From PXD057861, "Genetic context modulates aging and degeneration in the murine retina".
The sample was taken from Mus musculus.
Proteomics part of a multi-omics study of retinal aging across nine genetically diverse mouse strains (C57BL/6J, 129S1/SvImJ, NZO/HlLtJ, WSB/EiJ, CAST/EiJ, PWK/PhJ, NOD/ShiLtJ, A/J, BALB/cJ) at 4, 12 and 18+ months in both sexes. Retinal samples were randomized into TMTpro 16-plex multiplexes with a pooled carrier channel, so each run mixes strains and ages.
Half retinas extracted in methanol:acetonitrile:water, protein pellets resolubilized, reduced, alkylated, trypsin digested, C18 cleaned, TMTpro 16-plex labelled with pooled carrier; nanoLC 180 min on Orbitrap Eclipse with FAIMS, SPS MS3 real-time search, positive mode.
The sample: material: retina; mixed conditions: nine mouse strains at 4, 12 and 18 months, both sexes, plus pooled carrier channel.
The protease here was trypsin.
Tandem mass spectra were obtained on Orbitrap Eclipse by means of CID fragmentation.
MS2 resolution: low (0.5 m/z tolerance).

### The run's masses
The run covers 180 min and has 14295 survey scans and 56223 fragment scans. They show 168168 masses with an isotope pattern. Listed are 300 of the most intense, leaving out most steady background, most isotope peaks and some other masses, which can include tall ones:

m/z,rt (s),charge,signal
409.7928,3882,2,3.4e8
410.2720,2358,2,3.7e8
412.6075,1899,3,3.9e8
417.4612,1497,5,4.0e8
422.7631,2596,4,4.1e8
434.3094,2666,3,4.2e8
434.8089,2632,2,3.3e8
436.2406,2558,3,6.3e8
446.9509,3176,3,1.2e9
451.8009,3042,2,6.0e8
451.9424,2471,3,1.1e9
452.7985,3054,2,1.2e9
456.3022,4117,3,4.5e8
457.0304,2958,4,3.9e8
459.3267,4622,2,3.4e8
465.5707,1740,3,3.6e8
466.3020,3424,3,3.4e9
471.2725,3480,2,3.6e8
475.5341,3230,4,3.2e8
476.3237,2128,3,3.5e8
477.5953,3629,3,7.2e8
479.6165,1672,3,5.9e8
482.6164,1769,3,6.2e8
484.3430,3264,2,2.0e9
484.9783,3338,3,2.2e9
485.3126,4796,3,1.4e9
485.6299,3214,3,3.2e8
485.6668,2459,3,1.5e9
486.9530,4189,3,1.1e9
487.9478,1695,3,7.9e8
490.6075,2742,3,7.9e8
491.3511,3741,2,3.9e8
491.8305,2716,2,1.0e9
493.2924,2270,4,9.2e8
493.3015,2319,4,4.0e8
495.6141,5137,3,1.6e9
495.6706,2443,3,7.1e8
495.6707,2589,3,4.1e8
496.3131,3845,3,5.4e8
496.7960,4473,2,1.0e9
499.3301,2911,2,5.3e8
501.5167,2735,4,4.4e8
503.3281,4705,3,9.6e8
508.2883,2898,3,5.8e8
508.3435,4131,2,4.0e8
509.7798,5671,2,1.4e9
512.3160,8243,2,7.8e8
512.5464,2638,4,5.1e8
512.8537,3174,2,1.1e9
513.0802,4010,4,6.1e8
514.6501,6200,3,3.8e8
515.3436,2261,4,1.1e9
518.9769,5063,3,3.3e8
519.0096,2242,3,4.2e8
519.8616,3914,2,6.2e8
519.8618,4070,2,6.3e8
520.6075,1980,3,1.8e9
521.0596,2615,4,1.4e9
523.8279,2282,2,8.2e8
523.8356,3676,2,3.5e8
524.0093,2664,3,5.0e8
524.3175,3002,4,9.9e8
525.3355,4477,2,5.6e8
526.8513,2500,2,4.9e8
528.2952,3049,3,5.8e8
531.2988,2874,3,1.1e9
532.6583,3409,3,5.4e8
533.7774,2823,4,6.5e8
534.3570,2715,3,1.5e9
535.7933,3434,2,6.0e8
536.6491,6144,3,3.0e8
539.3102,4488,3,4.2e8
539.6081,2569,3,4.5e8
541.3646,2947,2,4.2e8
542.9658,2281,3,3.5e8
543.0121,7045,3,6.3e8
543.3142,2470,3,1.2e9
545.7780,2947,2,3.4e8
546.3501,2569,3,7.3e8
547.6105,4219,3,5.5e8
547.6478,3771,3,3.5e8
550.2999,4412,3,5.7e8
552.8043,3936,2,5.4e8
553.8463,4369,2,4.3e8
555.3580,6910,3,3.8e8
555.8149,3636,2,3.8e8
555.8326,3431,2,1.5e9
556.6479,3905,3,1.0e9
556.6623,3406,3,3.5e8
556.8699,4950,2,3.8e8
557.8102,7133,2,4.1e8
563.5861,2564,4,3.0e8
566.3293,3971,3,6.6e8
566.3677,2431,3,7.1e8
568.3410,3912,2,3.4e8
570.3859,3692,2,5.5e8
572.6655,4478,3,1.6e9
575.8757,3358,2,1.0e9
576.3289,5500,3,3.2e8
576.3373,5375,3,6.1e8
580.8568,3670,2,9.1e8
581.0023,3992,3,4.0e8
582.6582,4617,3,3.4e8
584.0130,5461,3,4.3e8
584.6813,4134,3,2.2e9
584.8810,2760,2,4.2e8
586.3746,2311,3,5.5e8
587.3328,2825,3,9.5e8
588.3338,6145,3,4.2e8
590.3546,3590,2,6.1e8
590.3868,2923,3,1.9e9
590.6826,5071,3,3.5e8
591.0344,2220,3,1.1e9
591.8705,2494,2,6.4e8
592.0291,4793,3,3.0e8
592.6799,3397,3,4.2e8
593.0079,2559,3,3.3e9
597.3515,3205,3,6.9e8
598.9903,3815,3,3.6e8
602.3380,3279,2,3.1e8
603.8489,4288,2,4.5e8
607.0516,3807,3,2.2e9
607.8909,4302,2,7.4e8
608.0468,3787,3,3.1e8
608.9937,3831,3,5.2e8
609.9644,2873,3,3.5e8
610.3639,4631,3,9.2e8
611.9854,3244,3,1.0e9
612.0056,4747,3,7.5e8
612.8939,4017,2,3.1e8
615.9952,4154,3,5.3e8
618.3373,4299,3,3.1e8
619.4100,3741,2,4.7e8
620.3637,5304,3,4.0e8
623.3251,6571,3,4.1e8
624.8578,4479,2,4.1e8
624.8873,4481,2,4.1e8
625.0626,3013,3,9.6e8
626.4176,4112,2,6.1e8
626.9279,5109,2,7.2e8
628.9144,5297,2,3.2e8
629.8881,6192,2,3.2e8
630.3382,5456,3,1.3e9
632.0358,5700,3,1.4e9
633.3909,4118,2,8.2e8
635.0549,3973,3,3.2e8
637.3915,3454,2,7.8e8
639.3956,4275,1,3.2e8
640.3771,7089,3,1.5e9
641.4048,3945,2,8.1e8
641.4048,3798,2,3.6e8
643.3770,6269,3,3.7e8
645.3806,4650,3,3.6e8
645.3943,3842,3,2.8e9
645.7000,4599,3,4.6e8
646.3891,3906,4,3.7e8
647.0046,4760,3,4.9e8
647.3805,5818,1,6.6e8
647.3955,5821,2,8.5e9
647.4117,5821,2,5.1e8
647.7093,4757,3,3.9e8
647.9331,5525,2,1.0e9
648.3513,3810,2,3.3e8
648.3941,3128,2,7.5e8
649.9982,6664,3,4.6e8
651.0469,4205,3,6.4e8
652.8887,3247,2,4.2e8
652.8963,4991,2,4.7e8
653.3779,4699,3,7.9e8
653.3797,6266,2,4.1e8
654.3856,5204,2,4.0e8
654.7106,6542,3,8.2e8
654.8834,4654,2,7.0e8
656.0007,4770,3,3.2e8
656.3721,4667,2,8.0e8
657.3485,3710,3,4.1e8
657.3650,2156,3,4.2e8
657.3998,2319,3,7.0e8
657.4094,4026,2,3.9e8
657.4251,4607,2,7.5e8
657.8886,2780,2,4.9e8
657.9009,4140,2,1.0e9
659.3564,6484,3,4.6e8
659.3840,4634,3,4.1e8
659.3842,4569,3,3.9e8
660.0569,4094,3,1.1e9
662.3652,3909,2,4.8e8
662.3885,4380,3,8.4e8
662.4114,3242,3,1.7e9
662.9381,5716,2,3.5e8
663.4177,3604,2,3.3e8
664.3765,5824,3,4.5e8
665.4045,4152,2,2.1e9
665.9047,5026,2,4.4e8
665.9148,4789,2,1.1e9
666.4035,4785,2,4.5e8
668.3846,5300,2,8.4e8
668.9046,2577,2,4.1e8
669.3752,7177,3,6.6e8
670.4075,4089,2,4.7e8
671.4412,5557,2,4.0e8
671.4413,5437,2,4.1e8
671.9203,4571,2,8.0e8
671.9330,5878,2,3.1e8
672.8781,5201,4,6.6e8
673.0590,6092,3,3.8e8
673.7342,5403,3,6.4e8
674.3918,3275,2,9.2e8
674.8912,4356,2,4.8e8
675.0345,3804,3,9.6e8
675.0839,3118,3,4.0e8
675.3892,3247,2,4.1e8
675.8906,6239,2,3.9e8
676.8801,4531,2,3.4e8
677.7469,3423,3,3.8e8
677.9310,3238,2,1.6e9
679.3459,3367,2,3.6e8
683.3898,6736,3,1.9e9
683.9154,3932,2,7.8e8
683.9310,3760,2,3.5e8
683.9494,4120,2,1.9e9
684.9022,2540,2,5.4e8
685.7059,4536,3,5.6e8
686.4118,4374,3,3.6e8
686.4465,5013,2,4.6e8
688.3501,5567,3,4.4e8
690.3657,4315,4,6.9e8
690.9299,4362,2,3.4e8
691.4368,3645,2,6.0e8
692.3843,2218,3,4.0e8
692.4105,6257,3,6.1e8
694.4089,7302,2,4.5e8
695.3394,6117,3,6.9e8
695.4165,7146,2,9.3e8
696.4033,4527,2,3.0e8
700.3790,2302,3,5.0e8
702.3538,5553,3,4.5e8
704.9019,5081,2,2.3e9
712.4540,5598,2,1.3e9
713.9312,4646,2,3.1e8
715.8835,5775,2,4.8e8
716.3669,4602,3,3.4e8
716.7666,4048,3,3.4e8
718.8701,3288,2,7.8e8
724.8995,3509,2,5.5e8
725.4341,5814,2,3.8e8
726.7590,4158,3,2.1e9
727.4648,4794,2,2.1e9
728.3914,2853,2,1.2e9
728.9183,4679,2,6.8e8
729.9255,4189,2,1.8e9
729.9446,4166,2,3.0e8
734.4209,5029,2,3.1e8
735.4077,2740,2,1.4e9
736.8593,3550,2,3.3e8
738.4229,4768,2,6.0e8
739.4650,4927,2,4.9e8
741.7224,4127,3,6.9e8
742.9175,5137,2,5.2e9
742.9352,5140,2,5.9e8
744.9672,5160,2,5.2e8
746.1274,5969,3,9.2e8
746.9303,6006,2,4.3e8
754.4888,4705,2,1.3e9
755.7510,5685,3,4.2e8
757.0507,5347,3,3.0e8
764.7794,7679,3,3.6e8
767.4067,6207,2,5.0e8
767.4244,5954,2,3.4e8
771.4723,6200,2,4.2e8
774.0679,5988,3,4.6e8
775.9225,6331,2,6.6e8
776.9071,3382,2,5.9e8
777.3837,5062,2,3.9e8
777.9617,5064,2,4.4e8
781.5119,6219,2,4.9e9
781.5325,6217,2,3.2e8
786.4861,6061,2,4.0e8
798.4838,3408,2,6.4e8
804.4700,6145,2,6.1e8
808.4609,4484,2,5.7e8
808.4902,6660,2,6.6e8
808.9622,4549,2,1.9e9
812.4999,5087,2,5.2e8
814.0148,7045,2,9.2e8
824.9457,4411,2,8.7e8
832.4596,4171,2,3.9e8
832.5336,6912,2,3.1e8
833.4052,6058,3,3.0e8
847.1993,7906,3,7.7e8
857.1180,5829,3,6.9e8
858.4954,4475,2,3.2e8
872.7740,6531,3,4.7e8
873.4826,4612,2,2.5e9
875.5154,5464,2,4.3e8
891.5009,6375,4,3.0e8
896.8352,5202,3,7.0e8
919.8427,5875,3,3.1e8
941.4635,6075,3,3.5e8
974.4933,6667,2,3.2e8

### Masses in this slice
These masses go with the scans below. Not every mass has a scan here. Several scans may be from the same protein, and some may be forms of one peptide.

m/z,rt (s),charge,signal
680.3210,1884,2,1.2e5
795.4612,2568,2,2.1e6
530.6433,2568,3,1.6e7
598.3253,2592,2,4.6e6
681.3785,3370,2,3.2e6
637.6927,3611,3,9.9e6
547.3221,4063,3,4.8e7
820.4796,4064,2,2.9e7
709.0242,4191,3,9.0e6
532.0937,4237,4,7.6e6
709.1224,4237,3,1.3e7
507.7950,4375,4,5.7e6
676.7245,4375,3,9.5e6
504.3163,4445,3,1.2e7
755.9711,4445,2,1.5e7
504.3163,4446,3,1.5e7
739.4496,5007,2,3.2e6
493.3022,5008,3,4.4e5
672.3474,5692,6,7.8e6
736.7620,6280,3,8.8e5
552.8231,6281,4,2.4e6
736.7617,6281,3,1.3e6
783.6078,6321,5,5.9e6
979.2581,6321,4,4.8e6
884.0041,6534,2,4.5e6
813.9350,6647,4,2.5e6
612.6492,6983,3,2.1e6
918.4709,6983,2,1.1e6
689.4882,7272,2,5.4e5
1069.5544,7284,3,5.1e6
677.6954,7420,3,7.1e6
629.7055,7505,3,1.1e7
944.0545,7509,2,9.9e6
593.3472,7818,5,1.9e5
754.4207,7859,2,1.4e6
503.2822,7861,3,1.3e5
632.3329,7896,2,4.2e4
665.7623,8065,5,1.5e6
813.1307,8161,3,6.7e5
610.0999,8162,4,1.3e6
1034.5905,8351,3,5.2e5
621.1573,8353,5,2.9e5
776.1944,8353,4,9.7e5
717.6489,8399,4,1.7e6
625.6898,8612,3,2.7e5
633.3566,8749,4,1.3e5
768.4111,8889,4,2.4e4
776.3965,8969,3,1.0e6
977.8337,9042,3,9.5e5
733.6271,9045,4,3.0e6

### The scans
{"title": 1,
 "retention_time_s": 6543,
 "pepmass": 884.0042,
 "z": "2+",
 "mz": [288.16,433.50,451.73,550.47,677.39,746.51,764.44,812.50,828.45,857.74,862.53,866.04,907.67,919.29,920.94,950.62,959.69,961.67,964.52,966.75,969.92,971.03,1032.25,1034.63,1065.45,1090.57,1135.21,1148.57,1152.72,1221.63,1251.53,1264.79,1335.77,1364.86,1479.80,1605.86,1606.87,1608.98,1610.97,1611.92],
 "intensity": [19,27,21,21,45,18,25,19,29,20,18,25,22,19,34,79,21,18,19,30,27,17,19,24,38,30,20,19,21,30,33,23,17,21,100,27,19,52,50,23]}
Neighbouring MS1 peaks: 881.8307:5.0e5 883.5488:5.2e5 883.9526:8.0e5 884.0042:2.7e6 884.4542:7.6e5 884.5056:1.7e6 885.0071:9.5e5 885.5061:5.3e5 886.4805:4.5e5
Sequence: (tmtpro)-QLMSTSSLVLDLR
Assignment confidence: 0.99
Protein: a variant or close relative of Retinol-binding protein 3 (Rbp3, P49194)
Ion assignments: 288.16 y2+; 451.73 y8++; 1090.57 y10+; 1221.63 y11+; 677.39 b3+; 764.44 b4+; 1152.72 b8+; 1251.53 b9+; 1364.86 b10+; 1479.80 b11+; 746.51 b4-H2O+

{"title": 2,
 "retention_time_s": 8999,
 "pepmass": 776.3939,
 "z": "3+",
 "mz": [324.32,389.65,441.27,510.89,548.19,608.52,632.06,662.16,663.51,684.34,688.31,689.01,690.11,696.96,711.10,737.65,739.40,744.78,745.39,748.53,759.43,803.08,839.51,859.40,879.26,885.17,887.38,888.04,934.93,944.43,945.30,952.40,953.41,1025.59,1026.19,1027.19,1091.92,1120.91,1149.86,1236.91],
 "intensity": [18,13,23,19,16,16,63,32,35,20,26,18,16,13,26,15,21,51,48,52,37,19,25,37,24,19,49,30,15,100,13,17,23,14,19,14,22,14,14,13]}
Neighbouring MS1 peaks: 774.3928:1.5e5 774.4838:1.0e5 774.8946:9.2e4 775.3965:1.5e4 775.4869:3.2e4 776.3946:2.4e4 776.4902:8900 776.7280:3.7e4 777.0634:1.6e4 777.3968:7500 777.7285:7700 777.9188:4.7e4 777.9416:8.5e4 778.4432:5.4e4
Sequence: (tmtpro)-ATDWNQAGGGLLDLGIYC(cam)V
Assignment confidence: 0.60
Protein: Trans-1,2-dihydrobenzene-1,2-diol dehydrogenase (Dhdh, Q9DBB8), if the peptide is right
Ion assignments: 441.27 y3+; 839.51 y7+; 952.40 y8+; 1236.91 y12+; 632.06 b10++; 688.31 b11++; 744.78 b12++; 859.40 b14++; 887.38 b15++; 944.43 b16++; 1025.59 b17++

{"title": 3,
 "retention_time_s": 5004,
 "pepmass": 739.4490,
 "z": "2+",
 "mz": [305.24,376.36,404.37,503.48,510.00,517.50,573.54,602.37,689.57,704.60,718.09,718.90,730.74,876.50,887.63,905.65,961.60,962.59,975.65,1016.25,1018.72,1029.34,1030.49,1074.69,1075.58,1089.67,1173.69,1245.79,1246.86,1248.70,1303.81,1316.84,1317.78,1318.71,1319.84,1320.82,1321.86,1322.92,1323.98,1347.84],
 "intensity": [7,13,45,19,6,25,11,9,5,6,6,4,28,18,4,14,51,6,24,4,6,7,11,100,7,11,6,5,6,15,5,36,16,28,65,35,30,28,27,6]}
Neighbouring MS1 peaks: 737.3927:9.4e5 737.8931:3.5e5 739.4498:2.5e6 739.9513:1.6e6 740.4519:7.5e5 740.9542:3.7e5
Sequence: (tmtpro)-VVVSSELALTR
Assignment confidence: 0.99
Protein: Retinol-binding protein 3 (Rbp3, P49194)
Ion assignments: 573.54 y5+; 876.50 y8+; 975.65 y9+; 1074.69 y10+; 404.37 b1+; 503.48 b2+; 602.37 b3+; 689.57 b4+; 905.65 b6+; 1018.72 b7+; 1089.67 b8+; 1303.81 b10+; 887.63 b6-H2O+; 376.36 a1+; 730.74 p-H2O++; 1075.58 y10+ M+1

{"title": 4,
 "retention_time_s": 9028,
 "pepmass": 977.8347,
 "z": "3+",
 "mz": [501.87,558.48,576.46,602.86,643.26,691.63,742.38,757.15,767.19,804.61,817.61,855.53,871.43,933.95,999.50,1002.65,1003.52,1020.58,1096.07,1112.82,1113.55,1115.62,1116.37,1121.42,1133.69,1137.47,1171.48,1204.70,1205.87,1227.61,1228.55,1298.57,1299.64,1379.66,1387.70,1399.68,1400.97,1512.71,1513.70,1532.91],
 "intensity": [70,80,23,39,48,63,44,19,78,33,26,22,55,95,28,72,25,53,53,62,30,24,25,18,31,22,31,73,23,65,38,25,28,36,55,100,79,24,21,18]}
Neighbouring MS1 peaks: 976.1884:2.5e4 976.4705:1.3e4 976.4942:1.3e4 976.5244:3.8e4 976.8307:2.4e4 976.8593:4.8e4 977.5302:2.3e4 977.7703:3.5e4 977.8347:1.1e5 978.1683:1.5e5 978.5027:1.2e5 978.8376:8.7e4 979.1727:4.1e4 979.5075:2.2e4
Sequence: (tmtpro)-TAVDLESLASQLTADLQEVSEDHR
Assignment confidence: 0.99
Protein: Retinol-binding protein 3 (Rbp3, P49194)
Ion assignments: 643.26 y5+; 742.38 y6+; 871.43 y7+; 999.50 y8+; 1227.61 y10+; 1298.57 y11+; 1399.68 y12+; 1512.71 y13+; 757.15 y13++; 1121.42 y20++; 576.46 b3+; 804.61 b5+; 1020.58 b7+; 1133.69 b8+; 1204.70 b9+; 1532.91 b12+; 767.19 b12++; 817.61 b13++; 1096.07 b18++; 1379.66 b23++; 855.53 y15-H2O++; 1115.62 b8-H2O+; 1205.87 b9+ M+1; 1228.55 y10+ M+1; 1513.70 y13+ M+1

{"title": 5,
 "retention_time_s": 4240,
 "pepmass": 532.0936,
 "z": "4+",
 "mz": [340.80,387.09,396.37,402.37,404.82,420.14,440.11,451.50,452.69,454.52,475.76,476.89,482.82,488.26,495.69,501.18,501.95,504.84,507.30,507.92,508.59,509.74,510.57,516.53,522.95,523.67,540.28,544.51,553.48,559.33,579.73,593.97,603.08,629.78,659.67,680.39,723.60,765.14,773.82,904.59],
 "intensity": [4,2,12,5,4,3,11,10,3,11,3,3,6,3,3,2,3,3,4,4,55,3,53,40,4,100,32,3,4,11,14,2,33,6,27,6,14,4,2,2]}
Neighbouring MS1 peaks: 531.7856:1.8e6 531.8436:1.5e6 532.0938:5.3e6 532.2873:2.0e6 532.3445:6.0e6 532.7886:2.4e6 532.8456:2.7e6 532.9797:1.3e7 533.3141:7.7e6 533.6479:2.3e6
Sequence: (tmtpro)-AK(tmtpro)VPTVLQTAGK(tmtpro)
Assignment confidence: 0.98
Protein: Retinol-binding protein 3 (Rbp3, P49194)
Ion assignments: 451.50 y1+; 508.59 y2+; 579.73 y3+; 454.52 b3++; 603.08 b6++; 723.60 b8++; 659.67 y10++ or b7++; 452.69 y1+ M+1; 509.74 y2+ M+1

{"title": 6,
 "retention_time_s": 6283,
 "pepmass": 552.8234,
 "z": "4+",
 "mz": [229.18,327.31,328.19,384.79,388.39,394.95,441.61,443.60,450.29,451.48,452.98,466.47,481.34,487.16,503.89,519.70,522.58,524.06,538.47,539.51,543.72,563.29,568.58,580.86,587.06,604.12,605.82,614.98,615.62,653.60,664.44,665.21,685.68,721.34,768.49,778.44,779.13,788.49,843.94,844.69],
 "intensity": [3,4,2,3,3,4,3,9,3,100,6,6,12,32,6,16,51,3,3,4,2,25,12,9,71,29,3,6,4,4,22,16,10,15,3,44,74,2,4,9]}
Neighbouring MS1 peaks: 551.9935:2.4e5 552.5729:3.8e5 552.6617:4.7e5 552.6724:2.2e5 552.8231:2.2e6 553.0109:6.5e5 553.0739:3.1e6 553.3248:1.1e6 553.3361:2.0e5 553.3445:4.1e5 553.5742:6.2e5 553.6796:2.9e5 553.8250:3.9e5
Sequence: (tmtpro)-THLFQPSLVLDMAK(tmtpro)
Assignment confidence: 0.99
Protein: Retinol-binding protein 3 (Rbp3, P49194)
Ion assignments: 451.48 y1+; 522.58 y2+; 653.60 y3+; 327.31 y3++; 768.49 y4+; 384.79 y4++; 466.47 b5++; 614.98 b8++; 664.44 b9++; 721.34 b10++; 778.44 b11++; 843.94 b12++

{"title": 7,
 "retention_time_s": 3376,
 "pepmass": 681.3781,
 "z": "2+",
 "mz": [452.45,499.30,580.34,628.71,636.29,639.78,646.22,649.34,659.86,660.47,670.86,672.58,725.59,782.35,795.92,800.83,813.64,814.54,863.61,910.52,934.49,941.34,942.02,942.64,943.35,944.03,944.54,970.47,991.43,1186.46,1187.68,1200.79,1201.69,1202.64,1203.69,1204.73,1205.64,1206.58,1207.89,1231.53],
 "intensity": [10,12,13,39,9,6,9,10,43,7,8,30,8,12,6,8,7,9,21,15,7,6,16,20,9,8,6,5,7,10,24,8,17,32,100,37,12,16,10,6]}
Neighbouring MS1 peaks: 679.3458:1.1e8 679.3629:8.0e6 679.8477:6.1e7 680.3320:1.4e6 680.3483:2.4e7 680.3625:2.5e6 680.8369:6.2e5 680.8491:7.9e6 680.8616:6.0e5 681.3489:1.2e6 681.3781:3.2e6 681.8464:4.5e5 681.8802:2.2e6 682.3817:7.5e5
Sequence: (tmtpro)-FQGPEAGPVR
Assignment confidence: 0.99
Protein: Retinol-binding protein 3 (Rbp3, P49194)
Ion assignments: 499.30 y5+; 628.71 y6+; 725.59 y7+; 782.35 y8+; 910.52 y9+; 452.45 b1+; 580.34 b2+; 863.61 b5+; 934.49 b6+; 991.43 b7+; 1187.68 b9+; 672.58 p-H2O++

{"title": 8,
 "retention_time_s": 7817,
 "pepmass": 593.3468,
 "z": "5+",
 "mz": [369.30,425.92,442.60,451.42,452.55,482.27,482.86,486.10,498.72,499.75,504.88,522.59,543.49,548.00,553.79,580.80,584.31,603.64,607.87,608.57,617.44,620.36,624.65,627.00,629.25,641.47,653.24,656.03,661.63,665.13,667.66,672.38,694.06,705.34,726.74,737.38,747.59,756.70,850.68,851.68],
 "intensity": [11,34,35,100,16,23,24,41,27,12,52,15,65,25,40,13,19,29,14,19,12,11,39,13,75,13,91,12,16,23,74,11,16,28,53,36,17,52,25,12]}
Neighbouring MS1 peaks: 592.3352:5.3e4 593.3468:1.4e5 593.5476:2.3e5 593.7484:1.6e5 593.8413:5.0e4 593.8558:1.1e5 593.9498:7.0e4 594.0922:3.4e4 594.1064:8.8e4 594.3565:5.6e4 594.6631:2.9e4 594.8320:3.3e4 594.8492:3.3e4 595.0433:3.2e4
Sequence: (tmtpro)-TFLALINQVFPAEEDSK(tmtpro)K(tmtpro)
Assignment confidence: 0.99
Protein: Unconventional myosin-VI (Myo6, Q64331)
Ion assignments: 451.42 y1+; 442.60 y2++; 486.10 y3++; 543.49 y4++; 756.70 y8++; 667.66 y12+++; 705.34 y13+++; 737.38 b4+; 850.68 b5+; 653.24 b9++; 726.74 b10++; 452.55 y1+ M+1; 851.68 b5+ M+1

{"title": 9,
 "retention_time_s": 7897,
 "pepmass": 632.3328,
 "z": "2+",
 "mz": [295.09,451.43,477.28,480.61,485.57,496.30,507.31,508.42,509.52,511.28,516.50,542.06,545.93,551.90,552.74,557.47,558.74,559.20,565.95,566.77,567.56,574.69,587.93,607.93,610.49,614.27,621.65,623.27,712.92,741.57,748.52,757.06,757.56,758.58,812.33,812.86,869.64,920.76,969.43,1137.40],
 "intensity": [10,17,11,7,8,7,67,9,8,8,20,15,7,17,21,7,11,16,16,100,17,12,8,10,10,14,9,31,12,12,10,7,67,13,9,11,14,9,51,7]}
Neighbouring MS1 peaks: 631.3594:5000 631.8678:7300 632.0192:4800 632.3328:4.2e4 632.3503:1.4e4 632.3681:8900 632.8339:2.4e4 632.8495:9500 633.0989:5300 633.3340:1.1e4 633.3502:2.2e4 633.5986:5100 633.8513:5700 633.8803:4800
Sequence: (tmtpro)-FASFPDYL
Assignment confidence: 0.99
Protein: Ubiquitin carboxyl-terminal hydrolase 5 (Usp5, P56399)
Ion assignments: 295.09 y2+; 507.31 y4+; 741.57 y6+; 812.33 y7+; 610.49 b3+; 757.56 b4+; 969.43 b6+; 623.27 p-H2O++; 508.42 y4+ M+1; 758.58 b4+ M+1

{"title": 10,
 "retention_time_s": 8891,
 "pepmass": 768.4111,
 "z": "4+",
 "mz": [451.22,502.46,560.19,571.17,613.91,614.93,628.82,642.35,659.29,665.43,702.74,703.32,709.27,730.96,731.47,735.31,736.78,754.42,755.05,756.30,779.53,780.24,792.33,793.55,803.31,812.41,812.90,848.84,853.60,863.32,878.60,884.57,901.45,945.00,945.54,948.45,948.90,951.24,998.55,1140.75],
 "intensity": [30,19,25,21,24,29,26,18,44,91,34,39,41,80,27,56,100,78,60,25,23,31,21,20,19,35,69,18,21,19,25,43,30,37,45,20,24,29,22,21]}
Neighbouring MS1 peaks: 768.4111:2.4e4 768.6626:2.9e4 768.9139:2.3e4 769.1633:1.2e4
Sequence: (tmtpro)-SHEILGISDPQTLAQVLTAGVQSSLSD
Assignment confidence: 0.90
Protein: Retinol-binding protein 3 (Rbp3, P49194)
Ion assignments: 735.31 y7+; 792.33 y8+; 863.32 y9+; 884.57 b5+; 628.82 b9++; 848.84 b13++; 948.45 b15++

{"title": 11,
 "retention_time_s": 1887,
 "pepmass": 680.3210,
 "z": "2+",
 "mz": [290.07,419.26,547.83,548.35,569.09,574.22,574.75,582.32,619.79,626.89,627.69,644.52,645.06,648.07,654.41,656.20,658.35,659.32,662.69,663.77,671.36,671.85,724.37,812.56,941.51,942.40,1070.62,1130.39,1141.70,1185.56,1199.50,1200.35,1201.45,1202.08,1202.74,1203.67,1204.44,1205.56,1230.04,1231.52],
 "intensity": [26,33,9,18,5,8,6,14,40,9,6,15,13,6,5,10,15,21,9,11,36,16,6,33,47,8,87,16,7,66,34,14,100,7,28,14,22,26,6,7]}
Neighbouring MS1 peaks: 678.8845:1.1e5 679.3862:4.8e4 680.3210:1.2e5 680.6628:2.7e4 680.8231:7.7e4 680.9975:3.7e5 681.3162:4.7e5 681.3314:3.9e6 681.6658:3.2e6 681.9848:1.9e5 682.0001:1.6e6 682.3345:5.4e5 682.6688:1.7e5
Sequence: (tmtpro)-NYTEEEDR
Assignment confidence: 0.70
Protein: SWI/SNF-related matrix-associated actin-dependent regulator of chromatin subfamily A member 5 (Smarca5, Q91ZW3) (or a close relative), if the peptide is right
Ion assignments: 290.07 y2+; 548.35 y4+; 582.32 b2+; 812.56 b4+; 1070.62 b6+; 1185.56 b7+; 659.32 y5-H2O+; 419.26 y3+ or b1+; 941.51 y7+ or b5+; 671.36 p-H2O++

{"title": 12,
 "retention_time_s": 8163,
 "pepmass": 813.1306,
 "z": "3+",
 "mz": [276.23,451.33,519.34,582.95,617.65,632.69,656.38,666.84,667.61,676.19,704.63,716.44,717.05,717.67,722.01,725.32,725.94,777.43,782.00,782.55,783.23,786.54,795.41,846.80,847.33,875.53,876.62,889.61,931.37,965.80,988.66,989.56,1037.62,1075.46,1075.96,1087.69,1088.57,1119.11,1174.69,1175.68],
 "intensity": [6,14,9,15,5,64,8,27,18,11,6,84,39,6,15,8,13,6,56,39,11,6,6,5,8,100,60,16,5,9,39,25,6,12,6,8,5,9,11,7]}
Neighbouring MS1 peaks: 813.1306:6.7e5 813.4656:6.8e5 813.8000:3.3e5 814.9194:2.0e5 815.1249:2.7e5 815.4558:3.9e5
Sequence: (tmtpro)-ALVDSVFQVSVLPGNVGYLR
Assignment confidence: 0.90
Protein: Retinol-binding protein 3 (Rbp3, P49194)
Ion assignments: 451.33 y3+; 875.53 y8+; 988.66 y9+; 1087.69 y10+; 1174.69 y11+; 889.61 b6+; 582.95 b8++; 632.69 b9++; 676.19 b10++; 725.32 b11++; 782.00 b12++; 965.80 b16++; 1075.46 b18++; 666.84 b10-H2O++; 716.44 b11-H2O++; 876.62 y8+ M+1; 989.56 y9+ M+1; 1088.57 y10+ M+1; 1175.68 y11+ M+1

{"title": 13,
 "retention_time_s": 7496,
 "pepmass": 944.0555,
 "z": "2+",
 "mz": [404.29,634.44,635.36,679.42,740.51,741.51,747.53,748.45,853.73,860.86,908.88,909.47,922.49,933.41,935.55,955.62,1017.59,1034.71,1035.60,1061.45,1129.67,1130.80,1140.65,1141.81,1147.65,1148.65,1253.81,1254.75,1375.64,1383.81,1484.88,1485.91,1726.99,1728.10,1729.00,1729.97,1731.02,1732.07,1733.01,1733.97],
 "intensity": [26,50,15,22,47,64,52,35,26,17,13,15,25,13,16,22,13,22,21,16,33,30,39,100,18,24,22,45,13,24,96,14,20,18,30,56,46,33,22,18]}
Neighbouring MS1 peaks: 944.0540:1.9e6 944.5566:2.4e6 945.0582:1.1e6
Sequence: (tmtpro)-VTEIWTLPLVAGQR
Assignment confidence: 0.90
Protein: Retinol-binding protein 3 (Rbp3, P49194)
Ion assignments: 740.51 y7+; 853.73 y8+; 1140.65 y10+; 1253.81 y11+; 404.29 b1+; 634.44 b3+; 747.53 b4+; 933.41 b5+; 1034.71 b6+; 1147.65 b7+; 1017.59 b6-NH3+; 1129.67 b7-H2O+; 635.36 b3+ M+1

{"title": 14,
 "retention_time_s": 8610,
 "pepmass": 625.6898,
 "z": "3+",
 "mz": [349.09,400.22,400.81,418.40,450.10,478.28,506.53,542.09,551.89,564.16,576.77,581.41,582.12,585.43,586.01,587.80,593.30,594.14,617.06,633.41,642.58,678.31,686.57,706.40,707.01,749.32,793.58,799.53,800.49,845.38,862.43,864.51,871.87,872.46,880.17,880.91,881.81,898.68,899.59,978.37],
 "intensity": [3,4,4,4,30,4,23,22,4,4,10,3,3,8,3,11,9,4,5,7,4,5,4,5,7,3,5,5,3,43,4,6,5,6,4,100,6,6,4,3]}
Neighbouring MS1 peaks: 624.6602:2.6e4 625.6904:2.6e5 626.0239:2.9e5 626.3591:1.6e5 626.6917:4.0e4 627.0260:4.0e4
Sequence: (tmtpro)-LPNGLVIASLENYAP
Assignment confidence: 0.99
Protein: Cytochrome b-c1 complex subunit 2, mitochondrial (Uqcrc2, Q9DB77)
Ion assignments: 593.30 y5+; 706.40 y6+; 793.58 y7+; 864.51 y8+; 418.40 b1+; 686.57 b4+; 799.53 b5+; 898.68 b6+; 450.10 b6++; 506.53 b7++; 542.09 b8++; 585.43 b9++; 845.38 b13++; 880.91 b14++; 576.77 b9-H2O++; 594.14 y5+ M+1; 899.59 b6+ M+1

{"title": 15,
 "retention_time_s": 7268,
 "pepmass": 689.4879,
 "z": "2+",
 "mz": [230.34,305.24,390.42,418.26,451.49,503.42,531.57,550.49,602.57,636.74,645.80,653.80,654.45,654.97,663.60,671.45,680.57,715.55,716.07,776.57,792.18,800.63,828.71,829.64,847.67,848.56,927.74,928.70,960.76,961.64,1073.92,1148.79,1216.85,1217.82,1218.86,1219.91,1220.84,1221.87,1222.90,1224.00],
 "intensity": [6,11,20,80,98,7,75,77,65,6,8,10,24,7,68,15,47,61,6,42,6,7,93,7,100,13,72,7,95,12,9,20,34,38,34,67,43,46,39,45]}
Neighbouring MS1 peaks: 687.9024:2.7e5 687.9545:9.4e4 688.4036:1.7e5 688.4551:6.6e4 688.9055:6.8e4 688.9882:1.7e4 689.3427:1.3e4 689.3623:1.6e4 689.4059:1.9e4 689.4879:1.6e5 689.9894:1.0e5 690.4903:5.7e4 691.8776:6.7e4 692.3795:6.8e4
Sequence: (tmtpro)-LIALLVK(tmtpro)
Assignment confidence: 0.99
Protein: CCR4-NOT transcription complex subunit 1 (Cnot1, Q6ZQ08) (or a close relative)
Ion assignments: 451.49 y1+; 550.49 y2+; 663.60 y3+; 776.57 y4+; 847.67 y5+; 960.76 y6+; 418.26 b1+; 531.57 b2+; 602.57 b3+; 715.55 b4+; 828.71 b5+; 927.74 b6+; 390.42 a1+; 503.42 a2+; 800.63 a5+; 680.57 p-H2O++; 848.56 y5+ M+1; 928.70 b6+ M+1; 961.64 y6+ M+1

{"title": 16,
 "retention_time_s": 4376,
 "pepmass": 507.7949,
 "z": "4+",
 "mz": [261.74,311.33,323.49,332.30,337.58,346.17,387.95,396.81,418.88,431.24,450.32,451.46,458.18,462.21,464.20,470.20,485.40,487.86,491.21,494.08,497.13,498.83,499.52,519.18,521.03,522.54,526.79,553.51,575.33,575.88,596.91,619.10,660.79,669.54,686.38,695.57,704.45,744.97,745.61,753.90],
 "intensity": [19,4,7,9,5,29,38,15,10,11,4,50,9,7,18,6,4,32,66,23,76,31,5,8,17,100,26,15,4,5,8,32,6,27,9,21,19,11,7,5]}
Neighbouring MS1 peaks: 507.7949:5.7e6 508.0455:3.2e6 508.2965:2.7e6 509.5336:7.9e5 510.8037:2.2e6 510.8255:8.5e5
Sequence: (tmtpro)-GNNTTSLLSQSVAK(tmtpro)
Assignment confidence: 0.99
Protein: Cytochrome b-c1 complex subunit 2, mitochondrial (Uqcrc2, Q9DB77)
Ion assignments: 451.46 y1+; 522.54 y2+; 261.74 y2++; 311.33 y3++; 418.88 y5++; 462.21 y6++; 575.33 y8++; 619.10 y9++; 669.54 y10++; 497.13 b7++; 553.51 b8++; 596.91 b9++; 704.45 b11++; 753.90 b12++; 458.18 b2-H2O+; 487.86 b7-H2O++; 695.57 b11-H2O++; 744.97 b12-H2O++

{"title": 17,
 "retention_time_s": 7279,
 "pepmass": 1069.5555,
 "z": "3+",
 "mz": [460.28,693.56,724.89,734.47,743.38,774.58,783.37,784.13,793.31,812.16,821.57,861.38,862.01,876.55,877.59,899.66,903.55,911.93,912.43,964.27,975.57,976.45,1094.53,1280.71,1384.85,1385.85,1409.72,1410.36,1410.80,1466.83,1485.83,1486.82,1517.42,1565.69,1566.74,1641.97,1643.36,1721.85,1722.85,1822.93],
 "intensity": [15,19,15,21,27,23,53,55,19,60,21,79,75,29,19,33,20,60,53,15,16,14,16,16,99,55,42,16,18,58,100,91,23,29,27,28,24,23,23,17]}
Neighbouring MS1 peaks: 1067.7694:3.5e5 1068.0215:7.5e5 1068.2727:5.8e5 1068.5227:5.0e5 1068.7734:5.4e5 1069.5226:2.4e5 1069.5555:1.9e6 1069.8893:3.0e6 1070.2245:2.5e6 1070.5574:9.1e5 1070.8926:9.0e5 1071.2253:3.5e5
Sequence: (tmtpro)-SVGAEDGSSWEGVGVTPNVVVSSELALTR
Assignment confidence: 0.90
Protein: Retinol-binding protein 3 (Rbp3, P49194)
Ion assignments: 460.28 y4+; 876.55 y8+; 975.57 y9+; 1384.85 y13+; 1485.83 y14+; 743.38 y14++; 793.31 y15++; 1641.97 y16+; 821.57 y16++; 899.66 y18++; 964.27 y19++; 1094.53 b9+; 1280.71 b10+; 1565.69 b13+; 812.16 b14++; 1721.85 b15+; 861.38 b15++; 1822.93 b16+; 911.93 b16++; 784.13 y15-H2O++; 1409.72 b11+ or b26++; 877.59 y8+ M+1; 1385.85 y13+ M+1; 1486.82 y14+ M+1; 1566.74 b13+ M+1; 1722.85 b15+ M+1

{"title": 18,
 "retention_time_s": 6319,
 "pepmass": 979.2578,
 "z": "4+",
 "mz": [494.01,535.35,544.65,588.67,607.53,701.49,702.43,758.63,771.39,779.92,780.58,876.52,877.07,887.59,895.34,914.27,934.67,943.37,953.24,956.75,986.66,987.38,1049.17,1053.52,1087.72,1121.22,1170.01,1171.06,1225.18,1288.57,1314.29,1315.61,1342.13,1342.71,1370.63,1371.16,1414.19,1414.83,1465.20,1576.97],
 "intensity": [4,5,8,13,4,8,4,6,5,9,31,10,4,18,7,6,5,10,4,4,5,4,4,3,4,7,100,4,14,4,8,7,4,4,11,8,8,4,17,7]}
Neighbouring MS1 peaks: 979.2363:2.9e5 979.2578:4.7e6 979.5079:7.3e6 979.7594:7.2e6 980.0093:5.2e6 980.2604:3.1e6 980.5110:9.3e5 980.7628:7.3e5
Sequence: (tmtpro)-ALVIGEVTSGGC(cam)QPPQTYHVDDTHLYITIPTAR
Assignment confidence: 0.99
Protein: Retinol-binding protein 3 (Rbp3, P49194)
Ion assignments: 771.39 y7+; 934.67 y8+; 1121.22 y19++; 1170.01 y20++; 1342.13 y23++; 895.34 y23+++; 1370.63 y24++; 914.27 y24+++; 1414.19 y25++; 943.37 y25+++; 1465.20 y26++; 588.67 b3+; 701.49 b4+; 758.63 b5+; 887.59 b6+; 986.66 b7+; 1087.72 b8+; 544.65 b8++; 1576.97 b13+; 876.52 y15++ or y22+++; 702.43 b4+ M+1

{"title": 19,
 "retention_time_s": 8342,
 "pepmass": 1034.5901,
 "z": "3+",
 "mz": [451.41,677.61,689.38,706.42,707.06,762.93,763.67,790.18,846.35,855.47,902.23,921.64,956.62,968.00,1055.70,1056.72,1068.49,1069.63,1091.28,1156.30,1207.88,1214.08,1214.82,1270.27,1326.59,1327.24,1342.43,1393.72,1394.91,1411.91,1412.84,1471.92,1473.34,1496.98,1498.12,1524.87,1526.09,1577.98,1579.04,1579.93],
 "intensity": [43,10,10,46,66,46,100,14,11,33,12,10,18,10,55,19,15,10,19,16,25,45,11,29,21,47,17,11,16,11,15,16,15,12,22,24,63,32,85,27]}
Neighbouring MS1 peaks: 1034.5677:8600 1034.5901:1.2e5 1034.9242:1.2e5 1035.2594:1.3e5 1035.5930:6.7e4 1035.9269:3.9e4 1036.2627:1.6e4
Sequence: (tmtpro)-DRIPGIVPMQIPSPEVFEDLIK(tmtpro)
Assignment confidence: 0.99
Protein: Retinol-binding protein 3 (Rbp3, P49194)
Ion assignments: 451.41 y1+; 677.61 y3+; 921.64 y5+; 1068.49 y6+; 1393.72 y9+; 1577.98 y11+; 689.38 b3+; 956.62 b6+; 1055.70 b7+; 1411.91 b10+; 706.42 b10++; 1524.87 b11+; 762.93 b11++; 855.47 b13++; 968.00 b15++; 1091.28 b17++; 1326.59 b21++; 1394.91 b10-NH3+; 846.35 y12++ or b13-H2O++; 1056.72 b7+ M+1; 1069.63 y6+ M+1

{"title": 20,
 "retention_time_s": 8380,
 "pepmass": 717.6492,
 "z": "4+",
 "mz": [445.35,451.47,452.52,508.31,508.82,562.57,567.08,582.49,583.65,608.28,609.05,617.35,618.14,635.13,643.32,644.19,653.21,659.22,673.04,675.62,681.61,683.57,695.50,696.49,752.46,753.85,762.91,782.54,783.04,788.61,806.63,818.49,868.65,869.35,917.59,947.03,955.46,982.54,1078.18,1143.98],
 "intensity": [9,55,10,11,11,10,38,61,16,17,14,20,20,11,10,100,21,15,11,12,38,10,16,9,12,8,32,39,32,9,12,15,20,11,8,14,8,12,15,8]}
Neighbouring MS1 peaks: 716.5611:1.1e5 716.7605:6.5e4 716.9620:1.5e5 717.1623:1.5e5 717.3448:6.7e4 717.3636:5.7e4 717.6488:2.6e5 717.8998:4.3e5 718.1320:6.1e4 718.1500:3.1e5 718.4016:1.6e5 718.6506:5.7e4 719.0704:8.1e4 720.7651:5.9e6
Sequence: (tmtpro)-SVAILTSGVTAGAAEEFTYIMK(tmtpro)
Assignment confidence: 0.99
Protein: Retinol-binding protein 3 (Rbp3, P49194)
Ion assignments: 451.47 y1+; 582.49 y2+; 695.50 y3+; 782.54 y11++; 868.65 y13++; 562.57 b3+; 675.62 b4+; 788.61 b5+; 567.08 b9++; 653.21 b11++; 681.61 b12++; 752.46 b14++; 955.46 b17++; 1143.98 b20++; 644.19 b11-H2O++; 1078.18 b19-H2O++; 452.52 y1+ M+1; 583.65 y2+ M+1; 696.49 y3+ M+1

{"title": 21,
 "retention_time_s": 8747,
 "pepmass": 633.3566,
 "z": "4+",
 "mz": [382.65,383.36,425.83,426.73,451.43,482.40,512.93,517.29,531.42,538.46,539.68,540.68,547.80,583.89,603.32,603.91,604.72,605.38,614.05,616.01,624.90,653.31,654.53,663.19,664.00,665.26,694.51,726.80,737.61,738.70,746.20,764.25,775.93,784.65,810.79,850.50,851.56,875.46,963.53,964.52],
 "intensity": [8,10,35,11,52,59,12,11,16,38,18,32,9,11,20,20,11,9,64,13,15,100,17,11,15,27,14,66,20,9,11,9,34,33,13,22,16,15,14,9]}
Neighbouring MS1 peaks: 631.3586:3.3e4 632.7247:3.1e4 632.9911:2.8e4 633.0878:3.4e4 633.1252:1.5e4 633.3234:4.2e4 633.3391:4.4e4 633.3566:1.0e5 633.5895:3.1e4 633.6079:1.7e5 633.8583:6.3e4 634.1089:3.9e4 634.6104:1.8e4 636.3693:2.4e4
Against scan 8, the neutral mass is about 432.30 Da lighter. Recurring here: scan 8's b4+, b5+, b10++ and y1+.
Sequence: (tmtpro)-TFLALINQVFPAEEDSK(tmtpro)
Assignment confidence: 0.99
Protein: Unconventional myosin-VI (Myo6, Q64331)
Ion assignments: 451.43 y1+; 538.46 y2+; 614.05 y8++; 784.65 y11++; 737.61 b4+; 850.50 b5+; 963.53 b6+; 603.32 b8++; 726.80 b10++; 810.79 b12++; 653.31 y3+ or b9++; 738.70 b4+ M+1; 964.52 b6+ M+1

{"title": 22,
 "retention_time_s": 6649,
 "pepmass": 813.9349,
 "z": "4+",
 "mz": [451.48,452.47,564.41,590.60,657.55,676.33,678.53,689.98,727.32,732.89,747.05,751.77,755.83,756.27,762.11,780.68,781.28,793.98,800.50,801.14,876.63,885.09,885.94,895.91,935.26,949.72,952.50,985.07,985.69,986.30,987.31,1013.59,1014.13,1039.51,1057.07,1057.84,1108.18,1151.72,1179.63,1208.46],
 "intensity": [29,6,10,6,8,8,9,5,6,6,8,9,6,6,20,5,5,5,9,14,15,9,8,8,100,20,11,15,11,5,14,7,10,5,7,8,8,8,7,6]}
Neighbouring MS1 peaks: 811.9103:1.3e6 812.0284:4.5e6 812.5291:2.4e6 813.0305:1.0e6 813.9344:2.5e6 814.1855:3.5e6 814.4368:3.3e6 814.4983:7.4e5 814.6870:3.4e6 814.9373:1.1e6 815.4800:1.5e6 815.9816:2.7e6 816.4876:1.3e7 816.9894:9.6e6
Sequence: (tmtpro)-VVAGVLHLGNIDFEEAGSTSGGC(cam)NLK(tmtpro)
Assignment confidence: 0.99
Protein: Unconventional myosin-VI (Myo6, Q64331)
Ion assignments: 451.48 y1+; 564.41 y2+; 678.53 y3+; 952.50 y6+; 1039.51 y7+; 747.05 b12++; 885.09 b14++; 949.72 b15++; 985.07 b16++; 1013.59 b17++; 1057.07 b18++; 1179.63 b21++; 1208.46 b22++; 452.47 y1+ M+1

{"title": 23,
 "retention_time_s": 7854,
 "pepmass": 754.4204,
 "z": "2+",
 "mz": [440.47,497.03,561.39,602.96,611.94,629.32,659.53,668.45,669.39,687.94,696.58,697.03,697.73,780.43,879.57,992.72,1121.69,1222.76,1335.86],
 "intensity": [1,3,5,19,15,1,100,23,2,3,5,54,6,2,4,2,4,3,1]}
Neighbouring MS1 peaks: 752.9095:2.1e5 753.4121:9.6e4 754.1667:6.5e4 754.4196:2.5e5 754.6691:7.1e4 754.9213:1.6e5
Sequence: (tmtpro)-FADAAVLETLGP
Assignment confidence: 0.90
Protein: Retinol-binding protein 3 (Rbp3, P49194)
Ion assignments: 780.43 b5+; 879.57 b6+; 992.72 b7+; 1121.69 b8+; 1222.76 b9+; 1335.86 b10+

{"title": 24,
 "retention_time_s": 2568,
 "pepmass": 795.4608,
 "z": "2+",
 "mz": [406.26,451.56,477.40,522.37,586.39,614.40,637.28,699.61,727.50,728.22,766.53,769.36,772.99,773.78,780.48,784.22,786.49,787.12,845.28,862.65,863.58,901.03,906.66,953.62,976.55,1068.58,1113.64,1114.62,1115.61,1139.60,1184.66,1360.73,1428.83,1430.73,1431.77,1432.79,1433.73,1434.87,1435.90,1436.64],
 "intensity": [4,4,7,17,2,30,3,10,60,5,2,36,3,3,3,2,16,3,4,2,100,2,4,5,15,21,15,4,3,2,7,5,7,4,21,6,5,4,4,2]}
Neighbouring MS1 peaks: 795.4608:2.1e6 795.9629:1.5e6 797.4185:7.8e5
Sequence: (tmtpro)-TAHIPEDAK(tmtpro)
Assignment confidence: 0.99
Protein: Retinol-binding protein 3 (Rbp3, P49194)
Ion assignments: 522.37 y2+; 637.28 y3+; 766.53 y4+; 863.58 y5+; 976.55 y6+; 1113.64 y7+; 1184.66 y8+; 406.26 b1+; 477.40 b2+; 614.40 b3+; 727.50 b4+; 953.62 b6+; 1068.58 b7+; 1139.60 b8+; 586.39 a3+; 786.49 p-H2O++; 1114.62 y7+ M+1

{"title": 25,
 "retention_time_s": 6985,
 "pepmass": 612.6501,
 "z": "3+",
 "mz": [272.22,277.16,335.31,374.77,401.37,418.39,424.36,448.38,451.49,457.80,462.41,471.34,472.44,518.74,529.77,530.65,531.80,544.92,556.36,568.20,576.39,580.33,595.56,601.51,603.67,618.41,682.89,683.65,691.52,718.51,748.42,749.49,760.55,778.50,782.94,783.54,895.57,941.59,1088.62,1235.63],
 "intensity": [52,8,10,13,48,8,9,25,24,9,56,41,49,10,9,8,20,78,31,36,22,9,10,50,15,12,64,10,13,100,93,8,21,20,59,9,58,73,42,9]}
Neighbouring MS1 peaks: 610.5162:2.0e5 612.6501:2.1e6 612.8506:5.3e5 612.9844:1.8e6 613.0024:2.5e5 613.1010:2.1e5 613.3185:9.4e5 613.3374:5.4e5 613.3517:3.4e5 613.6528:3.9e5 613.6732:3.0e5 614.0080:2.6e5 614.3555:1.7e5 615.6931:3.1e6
Sequence: (tmtpro)-LLC(cam)SYFFEAEPR
Assignment confidence: 0.99
Protein: Retinol-binding protein 3 (Rbp3, P49194)
Ion assignments: 272.22 y2+; 401.37 y3+; 472.44 y4+; 601.51 y5+; 748.42 y6+; 374.77 y6++; 895.57 y7+; 448.38 y7++; 529.77 y8++; 418.39 b1+; 691.52 b3+; 778.50 b4+; 941.59 b5+; 471.34 b5++; 1088.62 b6+; 544.92 b6++; 1235.63 b7+; 618.41 b7++; 682.89 b8++; 718.51 b9++; 782.94 b10++; 760.55 b4-H2O+; 749.49 y6+ M+1

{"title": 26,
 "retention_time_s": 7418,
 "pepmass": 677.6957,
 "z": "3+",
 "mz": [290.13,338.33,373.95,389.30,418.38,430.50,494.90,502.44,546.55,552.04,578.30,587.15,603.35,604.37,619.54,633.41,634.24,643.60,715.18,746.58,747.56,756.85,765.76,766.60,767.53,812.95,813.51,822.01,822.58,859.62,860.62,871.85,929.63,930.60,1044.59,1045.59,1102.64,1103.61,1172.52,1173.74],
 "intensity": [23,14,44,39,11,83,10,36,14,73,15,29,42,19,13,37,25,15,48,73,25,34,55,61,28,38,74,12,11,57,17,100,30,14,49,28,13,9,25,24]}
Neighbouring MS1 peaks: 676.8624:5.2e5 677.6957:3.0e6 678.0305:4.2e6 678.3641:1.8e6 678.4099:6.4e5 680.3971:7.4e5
Sequence: (tmtpro)-LQEALQDYYTLVDR
Assignment confidence: 0.99
Protein: Retinol-binding protein 3 (Rbp3, P49194)
Ion assignments: 290.13 y2+; 389.30 y3+; 502.44 y4+; 603.35 y5+; 766.60 y6+; 929.63 y7+; 1044.59 y8+; 1172.52 y9+; 587.15 y9++; 643.60 y10++; 418.38 b1+; 546.55 b2+; 338.33 b3++; 746.58 b4+; 373.95 b4++; 859.62 b5+; 430.50 b5++; 1102.64 b7+; 552.04 b7++; 633.41 b8++; 715.18 b9++; 765.76 b10++; 822.01 b11++; 871.85 b12++; 812.95 b11-H2O++; 604.37 y5+ M+1; 747.56 b4+ M+1; 767.53 y6+ M+1; 860.62 b5+ M+1; 930.60 y7+ M+1; 1045.59 y8+ M+1; 1103.61 b7+ M+1

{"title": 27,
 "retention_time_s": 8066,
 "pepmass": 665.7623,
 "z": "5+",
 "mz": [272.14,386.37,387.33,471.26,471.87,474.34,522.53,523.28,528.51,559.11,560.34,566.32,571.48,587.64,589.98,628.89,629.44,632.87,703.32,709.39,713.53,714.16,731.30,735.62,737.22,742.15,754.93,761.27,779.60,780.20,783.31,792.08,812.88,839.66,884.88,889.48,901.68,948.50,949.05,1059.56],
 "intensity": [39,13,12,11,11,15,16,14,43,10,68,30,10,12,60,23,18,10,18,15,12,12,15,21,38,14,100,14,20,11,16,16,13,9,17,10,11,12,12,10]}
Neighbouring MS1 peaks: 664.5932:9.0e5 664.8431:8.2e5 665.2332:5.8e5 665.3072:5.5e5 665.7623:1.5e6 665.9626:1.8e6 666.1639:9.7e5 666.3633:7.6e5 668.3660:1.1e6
Sequence: (tmtpro)-SHEILGISDPQTLAQVLTAGVQSSLSDPR isolated at M+1
Assignment confidence: 0.98
Protein: Retinol-binding protein 3 (Rbp3, P49194)
Ion assignments: 272.14 y2+; 474.34 y4+; 761.27 y7+; 889.48 y8+; 523.28 y10++; 559.11 y11++; 779.60 y15++; 386.37 b4++; 471.26 b6++; 571.48 b8++; 628.89 b9++; 792.08 b12++; 948.50 b15++

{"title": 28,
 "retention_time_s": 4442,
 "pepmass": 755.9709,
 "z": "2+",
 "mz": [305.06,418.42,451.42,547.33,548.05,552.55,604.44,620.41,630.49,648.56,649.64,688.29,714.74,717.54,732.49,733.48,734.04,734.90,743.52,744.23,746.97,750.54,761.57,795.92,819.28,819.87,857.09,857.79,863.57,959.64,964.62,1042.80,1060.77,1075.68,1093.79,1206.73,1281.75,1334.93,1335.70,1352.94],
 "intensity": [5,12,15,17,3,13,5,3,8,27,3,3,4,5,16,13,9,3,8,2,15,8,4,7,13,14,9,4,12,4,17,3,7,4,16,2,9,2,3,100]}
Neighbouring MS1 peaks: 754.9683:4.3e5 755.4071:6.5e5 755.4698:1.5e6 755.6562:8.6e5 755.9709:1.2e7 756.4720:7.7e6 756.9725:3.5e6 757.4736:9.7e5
Sequence: (tmtpro)-LETLPTTK(tmtpro)
Assignment confidence: 0.99
Protein: Beta-A3/A1 crystallin protein (Cryba1, Q9QXC6)
Ion assignments: 451.42 y1+; 552.55 y2+; 750.54 y4+; 863.57 y5+; 964.62 y6+; 1093.79 y7+; 418.42 b1+; 547.33 b2+; 648.56 b3+; 761.57 b4+; 959.64 b6+; 1060.77 b7+; 732.49 y4-H2O+; 1075.68 y7-H2O+; 630.49 b3-H2O+; 743.52 b4-H2O+; 1042.80 b7-H2O+; 620.41 a3+; 746.97 p-H2O++; 649.64 b3+ M+1

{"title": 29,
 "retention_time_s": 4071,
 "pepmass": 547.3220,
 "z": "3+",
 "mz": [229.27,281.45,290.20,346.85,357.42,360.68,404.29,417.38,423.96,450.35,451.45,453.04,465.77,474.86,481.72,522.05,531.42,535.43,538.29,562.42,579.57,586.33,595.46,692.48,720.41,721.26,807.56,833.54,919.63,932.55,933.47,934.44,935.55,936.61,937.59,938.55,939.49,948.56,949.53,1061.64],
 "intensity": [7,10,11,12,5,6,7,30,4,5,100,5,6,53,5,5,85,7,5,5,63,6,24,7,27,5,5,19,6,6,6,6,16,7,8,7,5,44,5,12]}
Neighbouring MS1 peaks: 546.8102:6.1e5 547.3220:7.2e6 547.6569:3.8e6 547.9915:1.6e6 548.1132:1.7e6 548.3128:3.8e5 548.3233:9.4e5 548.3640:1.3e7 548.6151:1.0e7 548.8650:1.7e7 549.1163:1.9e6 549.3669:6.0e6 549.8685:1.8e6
Sequence: (tmtpro)-TEGGALDLQK(tmtpro)
Assignment confidence: 0.99
Protein: Retinol-binding protein 3 (Rbp3, P49194)
Ion assignments: 451.45 y1+; 579.57 y2+; 290.20 y2++; 692.48 y3+; 346.85 y3++; 807.56 y4+; 404.29 y4++; 535.43 b2+; 720.41 b5+; 360.68 b5++; 833.54 b6+; 417.38 b6++; 948.56 b7+; 474.86 b7++; 1061.64 b8+; 531.42 b8++; 595.46 b9++; 562.42 y2-NH3+; 465.77 b7-H2O++; 586.33 b9-H2O++; 721.26 b5+ M+1; 949.53 b7+ M+1

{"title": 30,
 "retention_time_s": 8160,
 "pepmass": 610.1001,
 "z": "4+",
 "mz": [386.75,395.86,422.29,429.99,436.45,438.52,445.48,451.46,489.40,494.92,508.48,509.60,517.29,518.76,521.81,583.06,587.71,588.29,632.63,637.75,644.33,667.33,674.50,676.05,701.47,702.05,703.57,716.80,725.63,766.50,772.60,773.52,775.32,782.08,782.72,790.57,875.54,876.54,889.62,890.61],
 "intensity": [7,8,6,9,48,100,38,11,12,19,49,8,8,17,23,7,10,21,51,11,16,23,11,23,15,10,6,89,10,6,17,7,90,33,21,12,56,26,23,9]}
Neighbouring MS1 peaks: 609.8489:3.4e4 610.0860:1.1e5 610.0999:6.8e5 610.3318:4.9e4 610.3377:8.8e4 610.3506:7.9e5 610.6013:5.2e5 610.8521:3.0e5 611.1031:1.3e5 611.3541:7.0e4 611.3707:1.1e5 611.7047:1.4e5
The same neutral mass as scan 12, at another charge and at about the same time. Recurring here: scan 12's b6+, b8++, b10++, b11++, b12++, y3+ and y8+.
Sequence: (tmtpro)-ALVDSVFQVSVLPGNVGYLR
Assignment confidence: 0.99
Protein: Retinol-binding protein 3 (Rbp3, P49194)
Ion assignments: 451.46 y3+; 508.48 y4+; 875.54 y8+; 438.52 y8++; 494.92 y9++; 637.75 y12++; 701.47 y13++; 775.32 y14++; 489.40 b2+; 703.57 b4+; 790.57 b5+; 889.62 b6+; 445.48 b6++; 583.06 b8++; 676.05 b10++; 725.63 b11++; 782.08 b12++; 509.60 y4+ M+1; 876.54 y8+ M+1; 890.61 b6+ M+1

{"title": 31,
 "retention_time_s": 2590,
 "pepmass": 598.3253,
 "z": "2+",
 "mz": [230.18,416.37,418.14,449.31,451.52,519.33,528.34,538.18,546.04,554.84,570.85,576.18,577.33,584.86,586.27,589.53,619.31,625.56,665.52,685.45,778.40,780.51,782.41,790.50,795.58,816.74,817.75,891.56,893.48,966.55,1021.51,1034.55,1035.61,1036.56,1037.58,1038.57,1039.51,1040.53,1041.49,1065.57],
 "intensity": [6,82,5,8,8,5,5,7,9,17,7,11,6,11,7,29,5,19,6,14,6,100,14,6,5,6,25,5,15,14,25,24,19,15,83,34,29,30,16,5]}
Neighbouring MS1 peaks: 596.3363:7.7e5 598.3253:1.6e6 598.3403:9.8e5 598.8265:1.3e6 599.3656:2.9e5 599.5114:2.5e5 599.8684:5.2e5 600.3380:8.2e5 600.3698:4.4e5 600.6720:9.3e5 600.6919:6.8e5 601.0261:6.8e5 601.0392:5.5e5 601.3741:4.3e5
Sequence: (tmtpro)-TMQDLQR
Assignment confidence: 0.95
Protein: Retinol-binding protein 3 (Rbp3, P49194)
Ion assignments: 416.37 y3+; 790.50 y6+; 665.52 b3+; 780.51 b4+; 893.48 b5+; 1021.51 b6+; 519.33 b2-H2O+; 589.53 p-H2O++

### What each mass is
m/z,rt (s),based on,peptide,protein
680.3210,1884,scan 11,(tmtpro)-NYTEEEDR (uncertain),"Smarca5 (or a close relative), if the peptide is right"
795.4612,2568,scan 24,(tmtpro)-TAHIPEDAK(tmtpro),Rbp3
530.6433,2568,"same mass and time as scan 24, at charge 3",(tmtpro)-TAHIPEDAK(tmtpro),Rbp3
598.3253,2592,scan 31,(tmtpro)-TMQDLQR,Rbp3
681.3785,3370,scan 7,(tmtpro)-FQGPEAGPVR,Rbp3
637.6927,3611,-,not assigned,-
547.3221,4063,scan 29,(tmtpro)-TEGGALDLQK(tmtpro),Rbp3
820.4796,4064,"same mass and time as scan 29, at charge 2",(tmtpro)-TEGGALDLQK(tmtpro),Rbp3
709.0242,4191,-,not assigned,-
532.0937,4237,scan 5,(tmtpro)-AK(tmtpro)VPTVLQTAGK(tmtpro),Rbp3
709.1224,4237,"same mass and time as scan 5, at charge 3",(tmtpro)-AK(tmtpro)VPTVLQTAGK(tmtpro),Rbp3
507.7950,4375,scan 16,(tmtpro)-GNNTTSLLSQSVAK(tmtpro),Uqcrc2
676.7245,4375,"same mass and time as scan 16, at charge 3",(tmtpro)-GNNTTSLLSQSVAK(tmtpro),Uqcrc2
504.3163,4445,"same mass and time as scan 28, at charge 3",(tmtpro)-LETLPTTK(tmtpro),Cryba1
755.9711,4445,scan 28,(tmtpro)-LETLPTTK(tmtpro),Cryba1
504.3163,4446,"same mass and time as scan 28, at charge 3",(tmtpro)-LETLPTTK(tmtpro),Cryba1
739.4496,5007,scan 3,(tmtpro)-VVVSSELALTR,Rbp3
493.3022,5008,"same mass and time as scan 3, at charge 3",(tmtpro)-VVVSSELALTR,Rbp3
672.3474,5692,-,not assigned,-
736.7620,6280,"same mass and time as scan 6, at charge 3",(tmtpro)-THLFQPSLVLDMAK(tmtpro),Rbp3
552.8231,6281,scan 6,(tmtpro)-THLFQPSLVLDMAK(tmtpro),Rbp3
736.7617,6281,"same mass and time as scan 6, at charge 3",(tmtpro)-THLFQPSLVLDMAK(tmtpro),Rbp3
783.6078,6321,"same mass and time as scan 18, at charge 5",(tmtpro)-ALVIGEVTSGGC(cam)QPPQTYHVDDTHLYITIPTAR,Rbp3
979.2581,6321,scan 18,(tmtpro)-ALVIGEVTSGGC(cam)QPPQTYHVDDTHLYITIPTAR,Rbp3
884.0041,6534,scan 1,(tmtpro)-QLMSTSSLVLDLR,a variant or close relative of Rbp3
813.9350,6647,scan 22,(tmtpro)-VVAGVLHLGNIDFEEAGSTSGGC(cam)NLK(tmtpro),Myo6
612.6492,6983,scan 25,(tmtpro)-LLC(cam)SYFFEAEPR,Rbp3
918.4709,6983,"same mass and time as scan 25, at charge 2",(tmtpro)-LLC(cam)SYFFEAEPR,Rbp3
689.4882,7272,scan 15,(tmtpro)-LIALLVK(tmtpro),Cnot1 (or a close relative)
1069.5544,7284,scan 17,(tmtpro)-SVGAEDGSSWEGVGVTPNVVVSSELALTR,Rbp3
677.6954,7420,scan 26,(tmtpro)-LQEALQDYYTLVDR,Rbp3
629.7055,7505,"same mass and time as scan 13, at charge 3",(tmtpro)-VTEIWTLPLVAGQR,Rbp3
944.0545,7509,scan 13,(tmtpro)-VTEIWTLPLVAGQR,Rbp3
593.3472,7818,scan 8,(tmtpro)-TFLALINQVFPAEEDSK(tmtpro)K(tmtpro),Myo6
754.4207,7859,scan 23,(tmtpro)-FADAAVLETLGP,Rbp3
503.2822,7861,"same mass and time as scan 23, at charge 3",(tmtpro)-FADAAVLETLGP,Rbp3
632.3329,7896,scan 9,(tmtpro)-FASFPDYL,Usp5
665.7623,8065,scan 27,(tmtpro)-SHEILGISDPQTLAQVLTAGVQSSLSDPR isolated at M+1,Rbp3
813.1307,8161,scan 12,(tmtpro)-ALVDSVFQVSVLPGNVGYLR,Rbp3
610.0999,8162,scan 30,(tmtpro)-ALVDSVFQVSVLPGNVGYLR,Rbp3
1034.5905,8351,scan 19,(tmtpro)-DRIPGIVPMQIPSPEVFEDLIK(tmtpro),Rbp3
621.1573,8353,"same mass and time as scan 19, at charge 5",(tmtpro)-DRIPGIVPMQIPSPEVFEDLIK(tmtpro),Rbp3
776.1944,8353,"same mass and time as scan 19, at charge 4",(tmtpro)-DRIPGIVPMQIPSPEVFEDLIK(tmtpro),Rbp3
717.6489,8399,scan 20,(tmtpro)-SVAILTSGVTAGAAEEFTYIMK(tmtpro),Rbp3
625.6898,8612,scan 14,(tmtpro)-LPNGLVIASLENYAP,Uqcrc2
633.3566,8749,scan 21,(tmtpro)-TFLALINQVFPAEEDSK(tmtpro),Myo6
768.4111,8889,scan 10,(tmtpro)-SHEILGISDPQTLAQVLTAGVQSSLSD,Rbp3
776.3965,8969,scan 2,(tmtpro)-ATDWNQAGGGLLDLGIYC(cam)V (uncertain),"Dhdh, if the peptide is right"
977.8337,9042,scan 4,(tmtpro)-TAVDLESLASQLTADLQEVSEDHR,Rbp3
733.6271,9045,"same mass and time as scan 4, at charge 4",(tmtpro)-TAVDLESLASQLTADLQEVSEDHR,Rbp3

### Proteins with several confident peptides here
- Scans 1, 3, 4, 5, 6, 7, 10, 12, 13, 17, 18, 19, 20, 23, 24, 25, 26, 27, 29, 30 and 31: 20 peptides of Retinol-binding protein 3 (Rbp3, P49194) or of its close relatives.
- Scans 8, 21 and 22: 3 peptides of Unconventional myosin-VI (Myo6, Q64331). These scans cover residues 40-57 and 340-365 of its 1262 residues.
- Scans 14 and 16: 2 peptides of Cytochrome b-c1 complex subunit 2, mitochondrial (Uqcrc2, Q9DB77). These scans cover residues 43-57 and 302-315 of its 453 residues.